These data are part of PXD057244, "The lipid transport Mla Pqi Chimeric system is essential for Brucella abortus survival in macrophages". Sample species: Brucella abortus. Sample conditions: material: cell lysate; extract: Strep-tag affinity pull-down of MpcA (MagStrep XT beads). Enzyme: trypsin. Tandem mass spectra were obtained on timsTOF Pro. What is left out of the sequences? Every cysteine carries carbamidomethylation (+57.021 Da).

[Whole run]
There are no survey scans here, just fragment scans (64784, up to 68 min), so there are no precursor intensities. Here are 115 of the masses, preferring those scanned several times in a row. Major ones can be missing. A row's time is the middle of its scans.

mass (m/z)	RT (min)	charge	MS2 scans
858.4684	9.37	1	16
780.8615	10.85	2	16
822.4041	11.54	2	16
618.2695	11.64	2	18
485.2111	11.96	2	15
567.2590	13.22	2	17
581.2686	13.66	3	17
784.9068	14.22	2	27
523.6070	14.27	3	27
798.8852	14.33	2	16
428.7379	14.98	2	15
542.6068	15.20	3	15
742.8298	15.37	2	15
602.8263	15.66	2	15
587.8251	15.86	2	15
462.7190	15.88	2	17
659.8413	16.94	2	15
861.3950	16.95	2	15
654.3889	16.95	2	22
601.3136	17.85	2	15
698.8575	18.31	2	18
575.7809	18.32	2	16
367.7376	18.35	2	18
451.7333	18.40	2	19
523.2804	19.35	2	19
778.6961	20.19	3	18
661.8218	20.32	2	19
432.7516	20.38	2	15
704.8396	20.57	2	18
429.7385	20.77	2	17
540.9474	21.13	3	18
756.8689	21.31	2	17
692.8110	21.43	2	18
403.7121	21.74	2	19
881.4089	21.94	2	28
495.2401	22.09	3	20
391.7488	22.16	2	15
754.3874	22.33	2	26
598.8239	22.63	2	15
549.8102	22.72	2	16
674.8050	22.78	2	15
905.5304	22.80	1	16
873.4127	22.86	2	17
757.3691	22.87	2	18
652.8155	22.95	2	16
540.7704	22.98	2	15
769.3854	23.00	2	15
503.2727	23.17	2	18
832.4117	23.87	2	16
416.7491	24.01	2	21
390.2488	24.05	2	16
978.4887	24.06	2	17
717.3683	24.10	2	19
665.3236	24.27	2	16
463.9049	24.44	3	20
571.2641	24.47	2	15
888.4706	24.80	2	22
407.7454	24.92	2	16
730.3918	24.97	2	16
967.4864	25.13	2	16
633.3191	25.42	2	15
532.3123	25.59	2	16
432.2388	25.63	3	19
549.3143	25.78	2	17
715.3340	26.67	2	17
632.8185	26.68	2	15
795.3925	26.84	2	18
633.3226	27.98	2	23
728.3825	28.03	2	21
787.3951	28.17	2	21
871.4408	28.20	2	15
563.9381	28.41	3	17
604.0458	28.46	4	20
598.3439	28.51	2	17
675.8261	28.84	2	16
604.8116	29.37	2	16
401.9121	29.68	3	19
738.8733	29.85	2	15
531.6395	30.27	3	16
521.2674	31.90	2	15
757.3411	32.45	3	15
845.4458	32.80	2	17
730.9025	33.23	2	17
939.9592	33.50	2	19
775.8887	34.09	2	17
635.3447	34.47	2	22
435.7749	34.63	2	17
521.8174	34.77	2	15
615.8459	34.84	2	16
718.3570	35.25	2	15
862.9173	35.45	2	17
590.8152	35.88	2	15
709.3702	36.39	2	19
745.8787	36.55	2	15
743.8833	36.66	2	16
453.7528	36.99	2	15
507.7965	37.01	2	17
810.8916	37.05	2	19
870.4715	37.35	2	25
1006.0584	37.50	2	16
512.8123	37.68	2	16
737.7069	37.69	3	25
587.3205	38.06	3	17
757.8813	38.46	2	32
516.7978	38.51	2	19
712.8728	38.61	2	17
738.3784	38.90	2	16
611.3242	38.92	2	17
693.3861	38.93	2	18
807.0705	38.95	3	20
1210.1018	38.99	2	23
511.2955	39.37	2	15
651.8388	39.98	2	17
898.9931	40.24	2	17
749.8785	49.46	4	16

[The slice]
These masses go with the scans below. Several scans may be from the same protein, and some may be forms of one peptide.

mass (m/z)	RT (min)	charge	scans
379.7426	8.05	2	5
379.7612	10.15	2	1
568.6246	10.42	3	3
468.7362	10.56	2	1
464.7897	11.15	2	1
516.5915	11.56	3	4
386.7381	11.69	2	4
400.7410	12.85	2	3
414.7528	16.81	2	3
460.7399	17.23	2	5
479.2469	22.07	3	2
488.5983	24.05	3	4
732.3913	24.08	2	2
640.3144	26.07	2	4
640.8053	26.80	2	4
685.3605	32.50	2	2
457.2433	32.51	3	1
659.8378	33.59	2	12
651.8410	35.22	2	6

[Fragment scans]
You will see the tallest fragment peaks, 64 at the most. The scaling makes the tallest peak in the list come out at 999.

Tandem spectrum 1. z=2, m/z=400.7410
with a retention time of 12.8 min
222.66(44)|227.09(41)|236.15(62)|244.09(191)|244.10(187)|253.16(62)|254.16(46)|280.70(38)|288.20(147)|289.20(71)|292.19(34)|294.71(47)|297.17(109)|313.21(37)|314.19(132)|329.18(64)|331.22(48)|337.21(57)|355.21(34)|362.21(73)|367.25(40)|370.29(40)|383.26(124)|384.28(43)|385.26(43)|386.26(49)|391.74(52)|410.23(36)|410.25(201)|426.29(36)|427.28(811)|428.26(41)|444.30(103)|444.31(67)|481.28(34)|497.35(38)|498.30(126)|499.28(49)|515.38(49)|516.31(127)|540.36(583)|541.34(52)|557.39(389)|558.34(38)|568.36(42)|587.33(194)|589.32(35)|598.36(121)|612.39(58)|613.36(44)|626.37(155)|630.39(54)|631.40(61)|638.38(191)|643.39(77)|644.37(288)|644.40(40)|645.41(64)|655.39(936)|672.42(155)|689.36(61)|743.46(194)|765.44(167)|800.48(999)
Peaks accounted for:
244.09 → b(3)
313.21 → y(2)-H2O
314.19 → y(2)-NH3
331.22 → y(2)
391.74 → precursor-H2O²⁺
426.29 → y(3)-H2O
427.28 → y(3)-NH3
444.30 → y(3)
498.30 → int. DILR
540.36 → y(4)-NH3
557.39 → y(4)
598.36 → a(6)
626.37 → b(6)
655.39 → y(5)-NH3
672.42 → y(5)
743.46 → y(6)
800.48 → precursor
Likeliest peptide: GADILRR, 0.99
Protein: ATP synthase gamma chain (atpG, Q57B87)

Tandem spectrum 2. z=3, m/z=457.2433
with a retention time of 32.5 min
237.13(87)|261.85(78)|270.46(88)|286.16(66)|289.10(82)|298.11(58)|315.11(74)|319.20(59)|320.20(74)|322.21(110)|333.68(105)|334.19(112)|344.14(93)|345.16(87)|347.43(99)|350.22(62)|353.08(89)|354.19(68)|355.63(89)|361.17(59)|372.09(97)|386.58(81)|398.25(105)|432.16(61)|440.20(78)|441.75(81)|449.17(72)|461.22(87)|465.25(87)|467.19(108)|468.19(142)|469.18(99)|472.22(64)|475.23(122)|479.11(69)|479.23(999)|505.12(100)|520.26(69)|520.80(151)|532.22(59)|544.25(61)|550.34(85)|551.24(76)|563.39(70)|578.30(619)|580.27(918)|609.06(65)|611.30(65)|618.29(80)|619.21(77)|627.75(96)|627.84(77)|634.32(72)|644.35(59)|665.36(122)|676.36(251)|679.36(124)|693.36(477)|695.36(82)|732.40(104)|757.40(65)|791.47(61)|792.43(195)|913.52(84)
Peaks accounted for:
319.20 → y(3)
350.22 → int. VHL
449.17 → b(4)-H2O
461.22 → y(4)-H2O
467.19 → b(4)
479.23 → y(4)
520.80 → y(9)²⁺
578.30 → y(5)
580.27 → b(5)
627.84 → y(11)²⁺
665.36 → a(6)
693.36 → b(6)
792.43 → b(7)
Likeliest peptide: DDVHLLVVCTAK, 0.99
Protein: ATP synthase gamma chain (atpG, Q57B87)

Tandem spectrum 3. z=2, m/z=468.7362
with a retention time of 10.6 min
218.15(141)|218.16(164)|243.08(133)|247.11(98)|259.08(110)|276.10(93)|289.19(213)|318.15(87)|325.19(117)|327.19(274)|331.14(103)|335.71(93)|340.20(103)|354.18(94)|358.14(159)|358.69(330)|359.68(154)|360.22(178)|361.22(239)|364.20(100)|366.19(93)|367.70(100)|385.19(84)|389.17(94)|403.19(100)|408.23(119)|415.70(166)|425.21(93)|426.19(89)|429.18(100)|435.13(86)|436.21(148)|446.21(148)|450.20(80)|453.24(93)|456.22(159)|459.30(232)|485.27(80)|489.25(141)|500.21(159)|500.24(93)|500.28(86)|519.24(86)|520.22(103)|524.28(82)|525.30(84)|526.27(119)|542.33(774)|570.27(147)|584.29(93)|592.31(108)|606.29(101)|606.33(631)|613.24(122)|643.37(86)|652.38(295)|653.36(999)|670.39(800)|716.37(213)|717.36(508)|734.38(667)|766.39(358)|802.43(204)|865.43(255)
Peaks accounted for:
218.15 → y(2)
289.19 → y(3)
318.15 → int. M(ox)VA
331.14 → b(3)
360.22 → y(4)
367.70 → y(7)²⁺
446.21 → int. QM(ox)VA
459.30 → y(5)
542.33 → y(6)-CH4SO
584.29 → b(6)-CH4SO
606.33 → y(6)
670.39 → y(7)-CH4SO
717.36 → y(7)-NH3
734.38 → y(7)
865.43 → y(8)
Likeliest peptide: AMQM(ox)VAAAK, 0.99
Protein: ATP synthase gamma chain (atpG, Q57B87)

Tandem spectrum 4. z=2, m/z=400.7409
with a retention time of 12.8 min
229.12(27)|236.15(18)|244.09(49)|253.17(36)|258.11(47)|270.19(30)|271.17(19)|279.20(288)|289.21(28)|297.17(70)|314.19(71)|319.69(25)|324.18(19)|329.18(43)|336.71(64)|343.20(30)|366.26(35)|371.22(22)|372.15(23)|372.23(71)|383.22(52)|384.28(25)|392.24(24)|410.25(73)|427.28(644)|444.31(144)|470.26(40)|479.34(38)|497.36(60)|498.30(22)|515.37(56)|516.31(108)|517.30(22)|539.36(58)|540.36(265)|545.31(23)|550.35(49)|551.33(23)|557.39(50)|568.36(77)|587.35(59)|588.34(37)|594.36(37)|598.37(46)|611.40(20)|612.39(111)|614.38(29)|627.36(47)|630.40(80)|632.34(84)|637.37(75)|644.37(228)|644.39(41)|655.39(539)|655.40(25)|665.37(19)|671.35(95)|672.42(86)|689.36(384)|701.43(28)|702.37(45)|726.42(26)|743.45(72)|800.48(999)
The same precursor as scan 1 and at about the same time. Shared peaks include scan 1's b(3), y(3), y(4), y(5) and y(6).
Peaks accounted for:
244.09 → b(3)
279.20 → y(4)²⁺
314.19 → y(2)-NH3
336.71 → y(5)²⁺
372.23 → y(6)²⁺
427.28 → y(3)-NH3
444.31 → y(3)
470.26 → b(5)
498.30 → int. DILR
540.36 → y(4)-NH3
557.39 → y(4)
655.39 → y(5)-NH3
672.42 → y(5)
726.42 → y(6)-NH3
743.45 → y(6)
800.48 → precursor
Likeliest peptide: GADILRR, 0.95
Protein: ATP synthase gamma chain (atpG, Q57B87)

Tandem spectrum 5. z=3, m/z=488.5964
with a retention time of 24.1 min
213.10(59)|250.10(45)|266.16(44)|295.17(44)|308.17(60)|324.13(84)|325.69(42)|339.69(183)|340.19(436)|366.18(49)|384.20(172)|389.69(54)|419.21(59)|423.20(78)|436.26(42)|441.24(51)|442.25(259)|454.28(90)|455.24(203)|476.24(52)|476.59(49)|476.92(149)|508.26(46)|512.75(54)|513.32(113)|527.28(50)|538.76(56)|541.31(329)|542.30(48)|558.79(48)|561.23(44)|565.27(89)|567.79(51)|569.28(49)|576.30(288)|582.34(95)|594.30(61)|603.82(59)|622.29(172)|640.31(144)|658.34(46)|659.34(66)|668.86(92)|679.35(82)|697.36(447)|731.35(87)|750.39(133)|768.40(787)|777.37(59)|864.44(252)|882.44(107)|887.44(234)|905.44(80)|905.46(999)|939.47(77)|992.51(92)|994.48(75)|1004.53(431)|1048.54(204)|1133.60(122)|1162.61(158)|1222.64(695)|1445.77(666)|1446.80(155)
Peaks accounted for:
266.16 → y(2)-H2O
295.17 → b(3)-H2O
308.17 → int. VHA
324.13 → int. HAD
339.69 → b(6)-H2O²⁺
384.20 → int. FVH
423.20 → int. VHAD
436.26 → y(4)-H2O
442.25 → b(4)-H2O
454.28 → y(4)
455.24 → int. AFVH
541.31 → b(5)-H2O
542.30 → b(5)-NH3
567.79 → y(10)-NH3²⁺
576.30 → y(10)²⁺
582.34 → y(5)
659.34 → b(12)²⁺
679.35 → b(6)-NH3
697.36 → y(6)
768.40 → y(7)
864.44 → b(8)-H2O
882.44 → b(8)
887.44 → y(8)-H2O
905.46 → y(8)
1004.53 → y(9)
1133.60 → y(10)-H2O
1162.61 → b(11)-H2O
1222.64 → y(11)
Likeliest peptide: QLAFVHADQIGHK, 0.99
Protein: ATP synthase gamma chain (atpG, Q57B87)

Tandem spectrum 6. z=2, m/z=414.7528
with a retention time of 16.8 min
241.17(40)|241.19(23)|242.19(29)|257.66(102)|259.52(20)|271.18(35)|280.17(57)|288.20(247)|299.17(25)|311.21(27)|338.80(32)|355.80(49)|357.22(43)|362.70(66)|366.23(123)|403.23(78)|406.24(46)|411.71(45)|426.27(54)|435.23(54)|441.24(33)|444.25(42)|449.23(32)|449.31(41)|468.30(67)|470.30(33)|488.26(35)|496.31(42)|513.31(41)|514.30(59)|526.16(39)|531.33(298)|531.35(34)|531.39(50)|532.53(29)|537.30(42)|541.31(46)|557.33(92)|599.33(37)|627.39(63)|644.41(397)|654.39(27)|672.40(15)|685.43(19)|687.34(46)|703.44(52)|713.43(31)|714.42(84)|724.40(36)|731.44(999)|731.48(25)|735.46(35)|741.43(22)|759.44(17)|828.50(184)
Peaks accounted for:
242.19 → int. LK
257.66 → y(4)-NH3²⁺
271.18 → y(2)-NH3
280.17 → b(3)-H2O
288.20 → y(2)
357.22 → y(6)-H2O²⁺
366.23 → y(6)²⁺
403.23 → y(3)
406.24 → precursor-NH3²⁺
426.27 → b(4)
470.30 → int. LKDL
513.31 → y(4)-H2O
514.30 → y(4)-NH3
531.33 → y(4)
627.39 → y(5)-NH3
644.41 → y(5)
654.39 → b(6)
713.43 → y(6)-H2O
714.42 → y(6)-NH3
731.44 → y(6)
828.50 → precursor
Likeliest peptide: PSLKDLR, 0.99
Protein: ATP synthase gamma chain (atpG, Q57B87)

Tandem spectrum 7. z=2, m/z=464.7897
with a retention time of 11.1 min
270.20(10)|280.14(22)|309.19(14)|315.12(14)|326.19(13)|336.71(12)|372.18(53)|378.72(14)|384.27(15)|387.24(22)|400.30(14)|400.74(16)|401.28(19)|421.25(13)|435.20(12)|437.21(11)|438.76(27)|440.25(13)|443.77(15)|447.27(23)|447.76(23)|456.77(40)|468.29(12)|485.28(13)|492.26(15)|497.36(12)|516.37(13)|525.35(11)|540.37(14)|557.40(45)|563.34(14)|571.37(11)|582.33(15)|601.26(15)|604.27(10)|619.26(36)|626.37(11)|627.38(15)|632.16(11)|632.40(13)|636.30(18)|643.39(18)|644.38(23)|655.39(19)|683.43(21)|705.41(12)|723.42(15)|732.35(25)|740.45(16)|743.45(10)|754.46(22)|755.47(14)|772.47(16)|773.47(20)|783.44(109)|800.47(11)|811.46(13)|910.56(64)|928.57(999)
Compared with scan 1, this peptide measures about 128.10 Da heavier. Recurring here: scan 1's y(4) and y(6). Shifted by that mass: that scan's b(3) to 372.18 (b(4) here), b(6) to 754.46 (b(7) here).
Peaks accounted for:
336.71 → y(5)²⁺
372.18 → b(4)
400.74 → y(7)²⁺
485.28 → b(5)
540.37 → y(4)-NH3
557.40 → y(4)
655.39 → y(5)-NH3
743.45 → y(6)
754.46 → b(7)
783.44 → y(7)-NH3
800.47 → y(7)
928.57 → precursor
Likeliest peptide: KGADILRR, 0.99
Protein: ATP synthase gamma chain (atpG, Q57B87)

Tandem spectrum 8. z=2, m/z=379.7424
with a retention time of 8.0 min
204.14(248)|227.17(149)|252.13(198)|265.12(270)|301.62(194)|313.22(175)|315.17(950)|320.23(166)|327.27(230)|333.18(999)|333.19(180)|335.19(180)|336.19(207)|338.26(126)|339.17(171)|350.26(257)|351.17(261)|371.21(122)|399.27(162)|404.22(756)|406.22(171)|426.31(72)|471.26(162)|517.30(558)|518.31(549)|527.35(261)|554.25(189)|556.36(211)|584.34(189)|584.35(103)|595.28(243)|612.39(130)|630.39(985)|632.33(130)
Peaks accounted for:
204.14 → y(2)
227.17 → int. LL
315.17 → y(3)-H2O
327.27 → a(3)
333.18 → y(3)
404.22 → y(4)
426.31 → b(4)
517.30 → y(5)
630.39 → y(6)
Likeliest peptide: KLLAEGK, 0.98
Protein: ATP synthase gamma chain (atpG, Q57B87)

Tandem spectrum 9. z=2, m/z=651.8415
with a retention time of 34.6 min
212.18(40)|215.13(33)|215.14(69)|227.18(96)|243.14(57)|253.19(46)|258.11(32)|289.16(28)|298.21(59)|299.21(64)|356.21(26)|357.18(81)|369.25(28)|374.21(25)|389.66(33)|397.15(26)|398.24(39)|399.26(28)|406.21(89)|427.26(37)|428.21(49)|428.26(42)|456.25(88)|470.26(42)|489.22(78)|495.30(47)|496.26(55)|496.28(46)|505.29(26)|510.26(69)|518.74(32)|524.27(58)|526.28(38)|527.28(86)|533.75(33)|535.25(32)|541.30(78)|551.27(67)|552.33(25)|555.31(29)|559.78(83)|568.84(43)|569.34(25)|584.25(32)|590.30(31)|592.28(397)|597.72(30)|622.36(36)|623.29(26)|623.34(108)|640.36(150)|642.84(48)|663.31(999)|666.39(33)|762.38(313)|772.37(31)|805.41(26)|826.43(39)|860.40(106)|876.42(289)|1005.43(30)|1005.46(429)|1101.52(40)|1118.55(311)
Peaks accounted for:
227.18 → int. LL
298.21 → b(3)
357.18 → int. LEN
406.21 → y(4)
427.26 → b(4)
470.26 → int. LLEN
524.27 → b(5)-NH3
535.25 → y(5)
541.30 → b(5)
551.27 → y(11)-NH3²⁺
559.78 → y(11)²⁺
592.28 → y(6)
622.36 → b(6)-H2O
623.34 → b(6)-NH3
640.36 → b(6)
642.84 → precursor-H2O²⁺
663.31 → y(7)
762.38 → y(8)
876.42 → y(9)
1005.46 → y(10)
1101.52 → y(11)-NH3
1118.55 → y(11)
Likeliest peptide: ALLENVAGEMGAK, 0.99
Protein: ATP synthase gamma chain (atpG, Q57B87)

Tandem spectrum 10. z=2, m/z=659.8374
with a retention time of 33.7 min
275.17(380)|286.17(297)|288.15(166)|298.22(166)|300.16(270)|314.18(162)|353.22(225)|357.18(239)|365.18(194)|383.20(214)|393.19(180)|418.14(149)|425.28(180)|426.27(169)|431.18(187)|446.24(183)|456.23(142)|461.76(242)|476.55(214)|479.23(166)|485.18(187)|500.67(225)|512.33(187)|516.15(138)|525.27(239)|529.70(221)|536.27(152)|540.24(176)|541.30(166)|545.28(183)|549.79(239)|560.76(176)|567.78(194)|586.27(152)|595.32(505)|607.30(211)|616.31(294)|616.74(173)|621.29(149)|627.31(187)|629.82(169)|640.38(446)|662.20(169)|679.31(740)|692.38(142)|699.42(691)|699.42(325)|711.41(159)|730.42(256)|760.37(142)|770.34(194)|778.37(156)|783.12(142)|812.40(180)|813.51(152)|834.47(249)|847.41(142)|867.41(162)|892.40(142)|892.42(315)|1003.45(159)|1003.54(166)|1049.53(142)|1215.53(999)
Compared with scan 9, this peptide measures about 15.99 Da heavier. Shared peaks include scan 9's b(3), b(5) and b(6). Moved by the same mass, divided by the ion's charge: scan 9's y(7) to 679.31, y(8) to 778.37, y(9) to 892.42, y(11)²⁺ to 567.78.
Peaks accounted for:
275.17 → y(3)
298.22 → b(3)
357.18 → int. LEN
541.30 → b(5)
567.78 → y(11)²⁺
640.38 → b(6)
679.31 → y(7)
711.41 → b(7)
760.37 → y(8)-H2O
778.37 → y(8)
892.42 → y(9)
1003.45 → y(10)-H2O
Likeliest peptide: ALLENVAGEM(ox)GAK, 0.99
Protein: ATP synthase gamma chain (atpG, Q57B87)

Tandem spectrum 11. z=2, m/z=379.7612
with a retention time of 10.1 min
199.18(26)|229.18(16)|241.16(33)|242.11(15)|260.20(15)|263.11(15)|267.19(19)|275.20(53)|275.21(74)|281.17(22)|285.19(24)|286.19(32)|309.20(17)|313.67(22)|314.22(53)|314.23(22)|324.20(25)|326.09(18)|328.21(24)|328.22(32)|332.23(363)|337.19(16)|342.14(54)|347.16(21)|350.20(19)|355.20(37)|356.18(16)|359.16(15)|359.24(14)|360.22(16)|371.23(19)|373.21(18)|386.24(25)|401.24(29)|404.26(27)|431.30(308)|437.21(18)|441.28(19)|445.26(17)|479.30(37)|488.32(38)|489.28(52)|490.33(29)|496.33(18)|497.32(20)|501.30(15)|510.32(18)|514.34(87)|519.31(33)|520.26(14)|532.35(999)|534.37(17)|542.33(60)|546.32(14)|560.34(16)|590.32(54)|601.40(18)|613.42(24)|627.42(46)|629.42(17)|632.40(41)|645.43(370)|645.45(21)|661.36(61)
Peaks accounted for:
199.18 → a(2)
275.21 → y(2)
285.19 → int. VGK
314.22 → y(6)-H2O²⁺
328.22 → b(3)
332.23 → y(3)
371.23 → int. ITVG
386.24 → int. TVGK
431.30 → y(4)
514.34 → y(5)-H2O
532.35 → y(5)
627.42 → y(6)-H2O
645.43 → y(6)
Likeliest peptide: IITVGKK, 0.99
Protein: ATP synthase gamma chain (atpG, Q57B87)

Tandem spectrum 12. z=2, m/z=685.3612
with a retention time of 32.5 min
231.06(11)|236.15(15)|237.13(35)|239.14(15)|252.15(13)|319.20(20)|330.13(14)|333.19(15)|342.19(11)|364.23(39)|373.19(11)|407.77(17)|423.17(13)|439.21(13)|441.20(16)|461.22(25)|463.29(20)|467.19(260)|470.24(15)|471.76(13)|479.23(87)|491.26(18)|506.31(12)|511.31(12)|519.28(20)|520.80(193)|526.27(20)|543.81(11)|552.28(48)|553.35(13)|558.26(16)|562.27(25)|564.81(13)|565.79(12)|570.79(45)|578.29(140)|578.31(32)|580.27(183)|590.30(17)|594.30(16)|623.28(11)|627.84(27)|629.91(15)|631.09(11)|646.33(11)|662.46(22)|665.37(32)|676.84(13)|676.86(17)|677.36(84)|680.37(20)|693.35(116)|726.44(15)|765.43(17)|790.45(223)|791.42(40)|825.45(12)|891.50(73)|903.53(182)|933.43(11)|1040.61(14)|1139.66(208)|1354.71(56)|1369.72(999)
The same neutral mass as scan 2, in a different charge state and at about the same time. Shared peaks include scan 2's b(4), b(5), b(6), y(3), y(4), y(5), y(9)²⁺ and y(11)²⁺.
Peaks accounted for:
231.06 → b(2)
237.13 → int. VH
319.20 → y(3)
330.13 → b(3)
364.23 → int. HLL
461.22 → y(4)-H2O
467.19 → b(4)
479.23 → y(4)
520.80 → y(9)²⁺
526.27 → b(9)²⁺
552.28 → a(5)
562.27 → b(5)-H2O
578.29 → y(5)
580.27 → b(5)
627.84 → y(11)²⁺
676.86 → precursor-NH3²⁺
677.36 → y(6)
693.35 → b(6)
790.45 → y(7)
891.50 → b(8)
903.53 → y(8)
1040.61 → y(9)
1139.66 → y(10)
1369.72 → precursor
Likeliest peptide: DDVHLLVVCTAK, 0.99
Protein: ATP synthase gamma chain (atpG, Q57B87)

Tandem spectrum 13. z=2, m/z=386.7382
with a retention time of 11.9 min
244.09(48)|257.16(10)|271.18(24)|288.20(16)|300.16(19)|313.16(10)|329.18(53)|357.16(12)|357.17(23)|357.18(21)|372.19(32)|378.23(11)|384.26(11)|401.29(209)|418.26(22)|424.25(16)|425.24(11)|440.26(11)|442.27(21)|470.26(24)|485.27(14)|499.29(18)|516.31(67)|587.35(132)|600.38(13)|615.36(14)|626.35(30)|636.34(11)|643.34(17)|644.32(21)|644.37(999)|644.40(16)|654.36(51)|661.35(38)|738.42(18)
Against scan 7, the neutral mass is about 156.10 Da lighter. The peaks in common include scan 7's b(4) and b(5). Shifted by that mass: that scan's y(4) to 401.29 (y(3) here), y(6) to 587.35 (y(5) here), y(7) to 644.37 (y(6) here).
Peaks accounted for:
244.09 → int. GAD
257.16 → b(3)
271.18 → y(2)-NH3
288.20 → y(2)
300.16 → int. ADI
372.19 → b(4)
384.26 → y(3)-NH3
401.29 → y(3)
485.27 → b(5)
499.29 → y(4)-NH3
516.31 → y(4)
587.35 → y(5)
644.37 → y(6)
Likeliest peptide: KGADILR, 0.95
Protein: ATP synthase gamma chain (atpG, Q57B87)
Probably co-isolated: LNELGTK/2 at m/z 387.72, with b(3) 357.18, y(4) 418.26, b(4) 470.26, y(6) 661.35

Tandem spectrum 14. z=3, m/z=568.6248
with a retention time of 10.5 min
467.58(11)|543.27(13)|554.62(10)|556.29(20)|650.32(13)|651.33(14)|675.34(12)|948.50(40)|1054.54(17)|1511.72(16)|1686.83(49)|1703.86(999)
Peaks accounted for:
556.29 → b(5)
650.32 → y(5)
948.50 → y(8)
1054.54 → b(10)
1511.72 → b(14)-H2O
1703.86 → precursor
Likeliest peptide: RAQEAAEAARPYSQR, 0.60 / something else, 0.40
Protein: ATP synthase gamma chain (atpG, Q57B87), if the peptide is right

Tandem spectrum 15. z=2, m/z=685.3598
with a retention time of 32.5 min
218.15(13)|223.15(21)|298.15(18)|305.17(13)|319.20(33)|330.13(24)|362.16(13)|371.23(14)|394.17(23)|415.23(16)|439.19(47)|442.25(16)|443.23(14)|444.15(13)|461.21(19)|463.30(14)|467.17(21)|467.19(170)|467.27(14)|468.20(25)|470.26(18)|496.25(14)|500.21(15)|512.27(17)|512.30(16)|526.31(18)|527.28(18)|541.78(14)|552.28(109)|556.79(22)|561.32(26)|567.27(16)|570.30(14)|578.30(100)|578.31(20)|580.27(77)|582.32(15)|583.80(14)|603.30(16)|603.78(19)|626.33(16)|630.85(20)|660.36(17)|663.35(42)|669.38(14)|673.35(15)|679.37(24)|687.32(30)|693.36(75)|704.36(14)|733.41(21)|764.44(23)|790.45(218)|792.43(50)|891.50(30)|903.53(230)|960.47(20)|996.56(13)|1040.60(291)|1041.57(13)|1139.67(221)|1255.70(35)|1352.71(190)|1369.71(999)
Same precursor as scan 12 and at about the same time. Recurring here: scan 12's b(6), b(8), y(3), y(5), y(7), y(8), y(9) and y(10).
Peaks accounted for:
218.15 → y(2)
319.20 → y(3)
330.13 → b(3)
439.19 → a(4)
461.21 → y(4)-H2O
467.19 → b(4)
552.28 → a(5)
561.32 → y(10)-H2O²⁺
578.30 → y(5)
580.27 → b(5)
603.30 → b(11)-H2O²⁺
693.36 → b(6)
790.45 → y(7)
792.43 → b(7)
891.50 → b(8)
903.53 → y(8)
1040.60 → y(9)
1139.67 → y(10)
1369.71 → precursor
Likeliest peptide: DDVHLLVVCTAK, 0.99
Protein: ATP synthase gamma chain (atpG, Q57B87)

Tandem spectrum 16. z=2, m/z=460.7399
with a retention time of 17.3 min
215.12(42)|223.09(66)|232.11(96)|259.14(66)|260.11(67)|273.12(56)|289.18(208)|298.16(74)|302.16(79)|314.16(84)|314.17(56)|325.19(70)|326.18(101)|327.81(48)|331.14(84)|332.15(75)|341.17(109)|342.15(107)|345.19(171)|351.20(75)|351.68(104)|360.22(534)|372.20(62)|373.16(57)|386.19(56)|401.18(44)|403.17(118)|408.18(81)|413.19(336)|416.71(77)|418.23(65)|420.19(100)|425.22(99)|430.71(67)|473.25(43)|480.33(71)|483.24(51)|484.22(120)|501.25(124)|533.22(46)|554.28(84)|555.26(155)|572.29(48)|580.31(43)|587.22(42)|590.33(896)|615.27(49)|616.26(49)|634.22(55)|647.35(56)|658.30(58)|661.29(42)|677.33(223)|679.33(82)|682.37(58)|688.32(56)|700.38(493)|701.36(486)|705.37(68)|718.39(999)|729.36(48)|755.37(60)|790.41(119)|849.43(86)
Compared with scan 3, this peptide measures about 15.99 Da lighter. Recurring here: scan 3's b(3), y(3) and y(4). Moved by the same mass: scan 3's y(6) to 590.33, y(7) to 718.39, y(8) to 849.43.
Peaks accounted for:
260.11 → int. MQ
289.18 → y(3)
331.14 → b(3)
360.22 → y(4)
416.71 → y(8)-NH3²⁺
425.22 → y(8)²⁺
590.33 → y(6)
615.27 → b(6)-NH3
701.36 → y(7)-NH3
718.39 → y(7)
849.43 → y(8)
Likeliest peptide: AMQMVAAAK, 0.99
Protein: ATP synthase gamma chain (atpG, Q57B87)

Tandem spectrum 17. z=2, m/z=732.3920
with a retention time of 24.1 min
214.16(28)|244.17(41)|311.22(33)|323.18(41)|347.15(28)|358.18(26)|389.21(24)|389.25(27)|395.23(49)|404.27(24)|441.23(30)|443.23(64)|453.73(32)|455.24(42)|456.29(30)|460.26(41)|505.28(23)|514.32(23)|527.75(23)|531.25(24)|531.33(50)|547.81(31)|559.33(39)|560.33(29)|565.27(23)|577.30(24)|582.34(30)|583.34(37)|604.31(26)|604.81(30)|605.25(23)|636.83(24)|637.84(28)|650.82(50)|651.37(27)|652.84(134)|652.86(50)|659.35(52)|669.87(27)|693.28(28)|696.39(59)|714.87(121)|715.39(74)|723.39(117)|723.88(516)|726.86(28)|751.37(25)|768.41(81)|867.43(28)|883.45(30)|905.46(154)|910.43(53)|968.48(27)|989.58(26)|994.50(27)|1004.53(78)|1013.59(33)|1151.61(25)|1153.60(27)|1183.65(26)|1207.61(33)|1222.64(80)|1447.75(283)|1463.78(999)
Same neutral mass as scan 5, in a different charge state and at about the same time. The peaks in common include scan 5's b(12)²⁺, y(5), y(7), y(8), y(9) and y(11).
Peaks accounted for:
214.16 → a(2)
323.18 → y(3)-H2O
443.23 → b(4)-NH3
455.24 → int. AFVH
460.26 → b(4)
559.33 → b(5)
582.34 → y(5)
650.82 → b(12)-NH3²⁺
659.35 → b(12)²⁺
696.39 → b(6)
723.39 → precursor-H2O²⁺
723.88 → precursor-NH3²⁺
751.37 → y(7)-NH3
768.41 → y(7)
905.46 → y(8)
1004.53 → y(9)
1151.61 → y(10)
1222.64 → y(11)
1463.78 → precursor
Likeliest peptide: QLAFVHADQIGHK, 0.99
Protein: ATP synthase gamma chain (atpG, Q57B87)

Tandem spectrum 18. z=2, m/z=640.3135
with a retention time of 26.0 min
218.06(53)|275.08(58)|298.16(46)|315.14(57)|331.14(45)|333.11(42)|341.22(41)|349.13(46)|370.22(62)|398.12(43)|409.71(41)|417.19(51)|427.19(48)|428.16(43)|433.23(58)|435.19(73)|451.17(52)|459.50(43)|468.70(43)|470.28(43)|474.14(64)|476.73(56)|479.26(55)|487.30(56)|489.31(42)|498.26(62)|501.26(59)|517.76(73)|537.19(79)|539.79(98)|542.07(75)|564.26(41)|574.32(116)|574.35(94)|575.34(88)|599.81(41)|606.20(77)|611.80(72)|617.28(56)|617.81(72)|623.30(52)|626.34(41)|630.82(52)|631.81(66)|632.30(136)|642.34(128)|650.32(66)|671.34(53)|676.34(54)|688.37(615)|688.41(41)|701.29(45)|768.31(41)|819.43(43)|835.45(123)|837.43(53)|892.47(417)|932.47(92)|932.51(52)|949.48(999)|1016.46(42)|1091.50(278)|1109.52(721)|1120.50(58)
Peaks accounted for:
218.06 → int. CG
275.08 → int. CGG
331.14 → b(3)
409.71 → y(7)-NH3²⁺
470.28 → y(4)-NH3
487.30 → y(4)
574.32 → y(5)
611.80 → y(11)²⁺
631.81 → precursor-NH3²⁺
671.34 → y(6)-NH3
688.37 → y(6)
835.45 → y(7)
892.47 → y(8)
932.47 → y(9)-NH3
949.48 → y(9)
1016.46 → b(10)-H2O
1091.50 → y(10)-H2O
1109.52 → y(10)
Likeliest peptide: GLCGGFNSQIAR, 0.99
Protein: ATP synthase gamma chain (atpG, Q57B87)

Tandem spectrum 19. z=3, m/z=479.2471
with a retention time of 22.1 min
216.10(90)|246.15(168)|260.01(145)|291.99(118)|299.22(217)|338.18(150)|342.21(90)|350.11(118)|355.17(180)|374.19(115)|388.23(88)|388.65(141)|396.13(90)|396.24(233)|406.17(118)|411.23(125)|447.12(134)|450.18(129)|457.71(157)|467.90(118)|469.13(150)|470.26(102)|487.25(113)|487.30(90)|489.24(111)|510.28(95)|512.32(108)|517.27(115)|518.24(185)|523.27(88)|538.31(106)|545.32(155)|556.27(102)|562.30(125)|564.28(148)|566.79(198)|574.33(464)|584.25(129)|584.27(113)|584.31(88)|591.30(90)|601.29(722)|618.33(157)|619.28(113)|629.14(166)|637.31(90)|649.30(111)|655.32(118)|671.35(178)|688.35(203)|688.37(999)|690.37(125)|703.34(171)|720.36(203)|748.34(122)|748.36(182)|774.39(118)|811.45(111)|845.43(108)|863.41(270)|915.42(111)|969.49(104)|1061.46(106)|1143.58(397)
Relative to scan 18, this peptide measures about 156.11 Da heavier. Recurring here: that scan's y(4), y(5) and y(6). Shifted by that mass: scan 18's b(3) to 487.25 (b(4) here).
Peaks accounted for:
299.22 → a(3)
342.21 → y(3)-NH3
406.17 → int. GFNS
470.26 → y(4)-NH3
487.25 → b(4)
487.30 → y(4)
574.33 → y(5)
584.27 → b(6)-NH3
601.29 → b(6)
671.35 → y(6)-NH3
688.37 → y(6)
748.36 → b(7)
Likeliest peptide: RGLCGGFNSQIAR, 0.90
Protein: ATP synthase gamma chain (atpG, Q57B87)

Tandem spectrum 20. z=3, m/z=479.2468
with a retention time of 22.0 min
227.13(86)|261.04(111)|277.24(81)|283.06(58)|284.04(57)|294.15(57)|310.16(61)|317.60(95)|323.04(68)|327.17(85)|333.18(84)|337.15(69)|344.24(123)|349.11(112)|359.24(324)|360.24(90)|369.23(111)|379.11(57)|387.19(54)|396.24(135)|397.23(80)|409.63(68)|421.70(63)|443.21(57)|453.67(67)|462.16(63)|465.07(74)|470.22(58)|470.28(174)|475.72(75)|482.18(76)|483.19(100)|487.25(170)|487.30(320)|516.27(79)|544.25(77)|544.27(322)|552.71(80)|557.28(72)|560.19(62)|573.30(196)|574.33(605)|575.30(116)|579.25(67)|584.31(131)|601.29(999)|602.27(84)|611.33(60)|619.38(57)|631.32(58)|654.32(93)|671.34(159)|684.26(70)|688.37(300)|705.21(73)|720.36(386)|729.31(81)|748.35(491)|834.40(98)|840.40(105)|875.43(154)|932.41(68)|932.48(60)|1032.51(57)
The same precursor as scan 19 and at about the same time. Shared peaks include that scan's b(4), b(6), b(7), y(4), y(5) and y(6).
Peaks accounted for:
359.24 → y(3)
470.22 → b(4)-NH3
487.25 → b(4)
487.30 → y(4)
544.27 → b(5)
574.33 → y(5)
601.29 → b(6)
671.34 → y(6)-NH3
688.37 → y(6)
720.36 → a(7)
748.35 → b(7)
875.43 → y(8)-NH3
932.41 → b(9)-NH3
Likeliest peptide: RGLCGGFNSQIAR, 0.99
Protein: ATP synthase gamma chain (atpG, Q57B87)

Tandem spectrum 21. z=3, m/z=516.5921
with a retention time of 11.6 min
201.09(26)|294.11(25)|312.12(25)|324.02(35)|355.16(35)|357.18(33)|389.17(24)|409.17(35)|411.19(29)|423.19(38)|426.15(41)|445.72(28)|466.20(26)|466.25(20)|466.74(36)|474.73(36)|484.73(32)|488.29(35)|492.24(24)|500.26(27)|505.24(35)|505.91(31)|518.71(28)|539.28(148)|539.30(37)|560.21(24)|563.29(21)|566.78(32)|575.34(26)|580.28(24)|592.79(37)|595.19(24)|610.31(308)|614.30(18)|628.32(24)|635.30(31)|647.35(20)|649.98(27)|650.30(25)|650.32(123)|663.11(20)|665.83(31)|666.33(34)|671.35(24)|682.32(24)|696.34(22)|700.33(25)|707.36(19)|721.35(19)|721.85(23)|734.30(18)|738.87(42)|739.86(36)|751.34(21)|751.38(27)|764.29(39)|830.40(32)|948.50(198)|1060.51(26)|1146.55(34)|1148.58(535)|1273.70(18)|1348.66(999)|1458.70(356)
Peaks accounted for:
201.09 → int. EA
312.12 → b(3)-NH3
539.28 → y(9)²⁺
610.31 → y(11)²⁺
665.83 → y(12)-H2O²⁺
666.33 → y(12)-H2O²⁺ M+1
738.87 → y(13)²⁺
948.50 → y(8)
1148.58 → y(10)
1348.66 → y(12)
1458.70 → y(13)-H2O
Likeliest peptide: AQEAAEAARPYSQR, 0.99
Protein: ATP synthase gamma chain (atpG, Q57B87)

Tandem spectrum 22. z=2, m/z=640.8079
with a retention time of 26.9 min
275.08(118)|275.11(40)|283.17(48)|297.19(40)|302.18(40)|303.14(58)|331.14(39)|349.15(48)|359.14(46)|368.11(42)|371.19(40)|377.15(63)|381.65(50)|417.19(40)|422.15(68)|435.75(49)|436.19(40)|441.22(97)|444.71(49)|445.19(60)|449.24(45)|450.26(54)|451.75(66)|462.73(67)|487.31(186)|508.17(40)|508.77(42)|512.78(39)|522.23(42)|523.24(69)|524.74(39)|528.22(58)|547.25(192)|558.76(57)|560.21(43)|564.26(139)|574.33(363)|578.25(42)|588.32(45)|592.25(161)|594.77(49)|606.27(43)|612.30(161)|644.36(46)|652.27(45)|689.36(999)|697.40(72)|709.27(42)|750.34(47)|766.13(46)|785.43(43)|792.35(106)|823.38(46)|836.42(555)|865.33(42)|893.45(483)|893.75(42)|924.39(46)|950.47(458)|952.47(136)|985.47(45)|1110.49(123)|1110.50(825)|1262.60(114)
Compared with scan 18, this peptide measures about 0.99 Da heavier. The peaks in common include that scan's b(3) and y(5). Moved by the same mass: that scan's y(6) to 689.36, y(7) to 836.42, y(8) to 893.45, y(9) to 950.47, y(10) to 1110.50.
Peaks accounted for:
275.08 → int. CGG
331.14 → b(3)
377.15 → int. GGFN(deam)
417.19 → a(5)
422.15 → int. CGGF
445.19 → b(5)
547.25 → y(10)-NH3²⁺
564.26 → a(6)
574.33 → y(5)
592.25 → b(6)
612.30 → y(11)²⁺
689.36 → y(6)
836.42 → y(7)
893.45 → y(8)
950.47 → y(9)
1110.50 → y(10)
Likeliest peptide: GLCGGFN(deam)SQIAR, 0.99
Protein: ATP synthase gamma chain (atpG, Q57B87)

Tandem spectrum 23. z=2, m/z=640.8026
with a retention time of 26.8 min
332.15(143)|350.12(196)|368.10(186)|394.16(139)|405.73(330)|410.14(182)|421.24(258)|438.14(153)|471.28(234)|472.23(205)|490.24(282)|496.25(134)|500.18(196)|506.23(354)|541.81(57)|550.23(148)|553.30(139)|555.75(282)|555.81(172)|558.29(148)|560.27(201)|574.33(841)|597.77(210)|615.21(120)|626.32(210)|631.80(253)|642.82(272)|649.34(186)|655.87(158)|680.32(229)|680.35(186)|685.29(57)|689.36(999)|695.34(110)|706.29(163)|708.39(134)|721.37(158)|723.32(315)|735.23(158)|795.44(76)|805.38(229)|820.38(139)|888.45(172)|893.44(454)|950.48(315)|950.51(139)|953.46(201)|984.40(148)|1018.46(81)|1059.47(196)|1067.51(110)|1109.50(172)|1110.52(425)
Same precursor as scan 22 and at about the same time. The peaks in common include that scan's y(5), y(6), y(8), y(9) and y(10).
Peaks accounted for:
555.75 → y(10)²⁺
574.33 → y(5)
631.80 → precursor-H2O²⁺
689.36 → y(6)
893.44 → y(8)
950.48 → y(9)
1110.52 → y(10)
Likeliest peptide: GLCGGFN(deam)SQIAR, 0.55 / something else, 0.45
Protein: ATP synthase gamma chain (atpG, Q57B87), if the peptide is right

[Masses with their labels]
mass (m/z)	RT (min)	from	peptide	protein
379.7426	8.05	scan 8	KLLAEGK	atpG
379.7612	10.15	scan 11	IITVGKK	atpG
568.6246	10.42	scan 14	RAQEAAEAARPYSQR (uncertain)	atpG, if the peptide is right
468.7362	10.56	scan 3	AMQM(ox)VAAAK	atpG
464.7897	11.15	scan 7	KGADILRR	atpG
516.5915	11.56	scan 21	AQEAAEAARPYSQR	atpG
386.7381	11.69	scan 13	KGADILR	atpG
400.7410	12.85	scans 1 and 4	GADILRR	atpG
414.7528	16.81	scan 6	PSLKDLR	atpG
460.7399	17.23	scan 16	AMQMVAAAK	atpG
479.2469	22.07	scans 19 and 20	RGLCGGFNSQIAR	atpG
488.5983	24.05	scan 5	QLAFVHADQIGHK	atpG
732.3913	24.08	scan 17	QLAFVHADQIGHK	atpG
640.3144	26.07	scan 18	GLCGGFNSQIAR	atpG
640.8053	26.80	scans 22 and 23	GLCGGFN(deam)SQIAR	atpG
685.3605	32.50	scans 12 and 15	DDVHLLVVCTAK	atpG
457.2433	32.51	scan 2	DDVHLLVVCTAK	atpG
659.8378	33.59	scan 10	ALLENVAGEM(ox)GAK	atpG
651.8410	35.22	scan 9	ALLENVAGEMGAK	atpG

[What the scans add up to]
- Scans 1, 2, 3, 4, 5, 6, 7, 8, 9, 10, 11, 12, 13, 15, 16, 17, 18, 19, 20, 21 and 22: 13 peptides of ATP synthase gamma chain (atpG, Q57B87). These scans cover residues 2-8, 23-31, 35-48, 75-99, 107-113, 117-130, 147-159 and 236-248 of its 292 residues. Scans 14 and 23 may belong here too.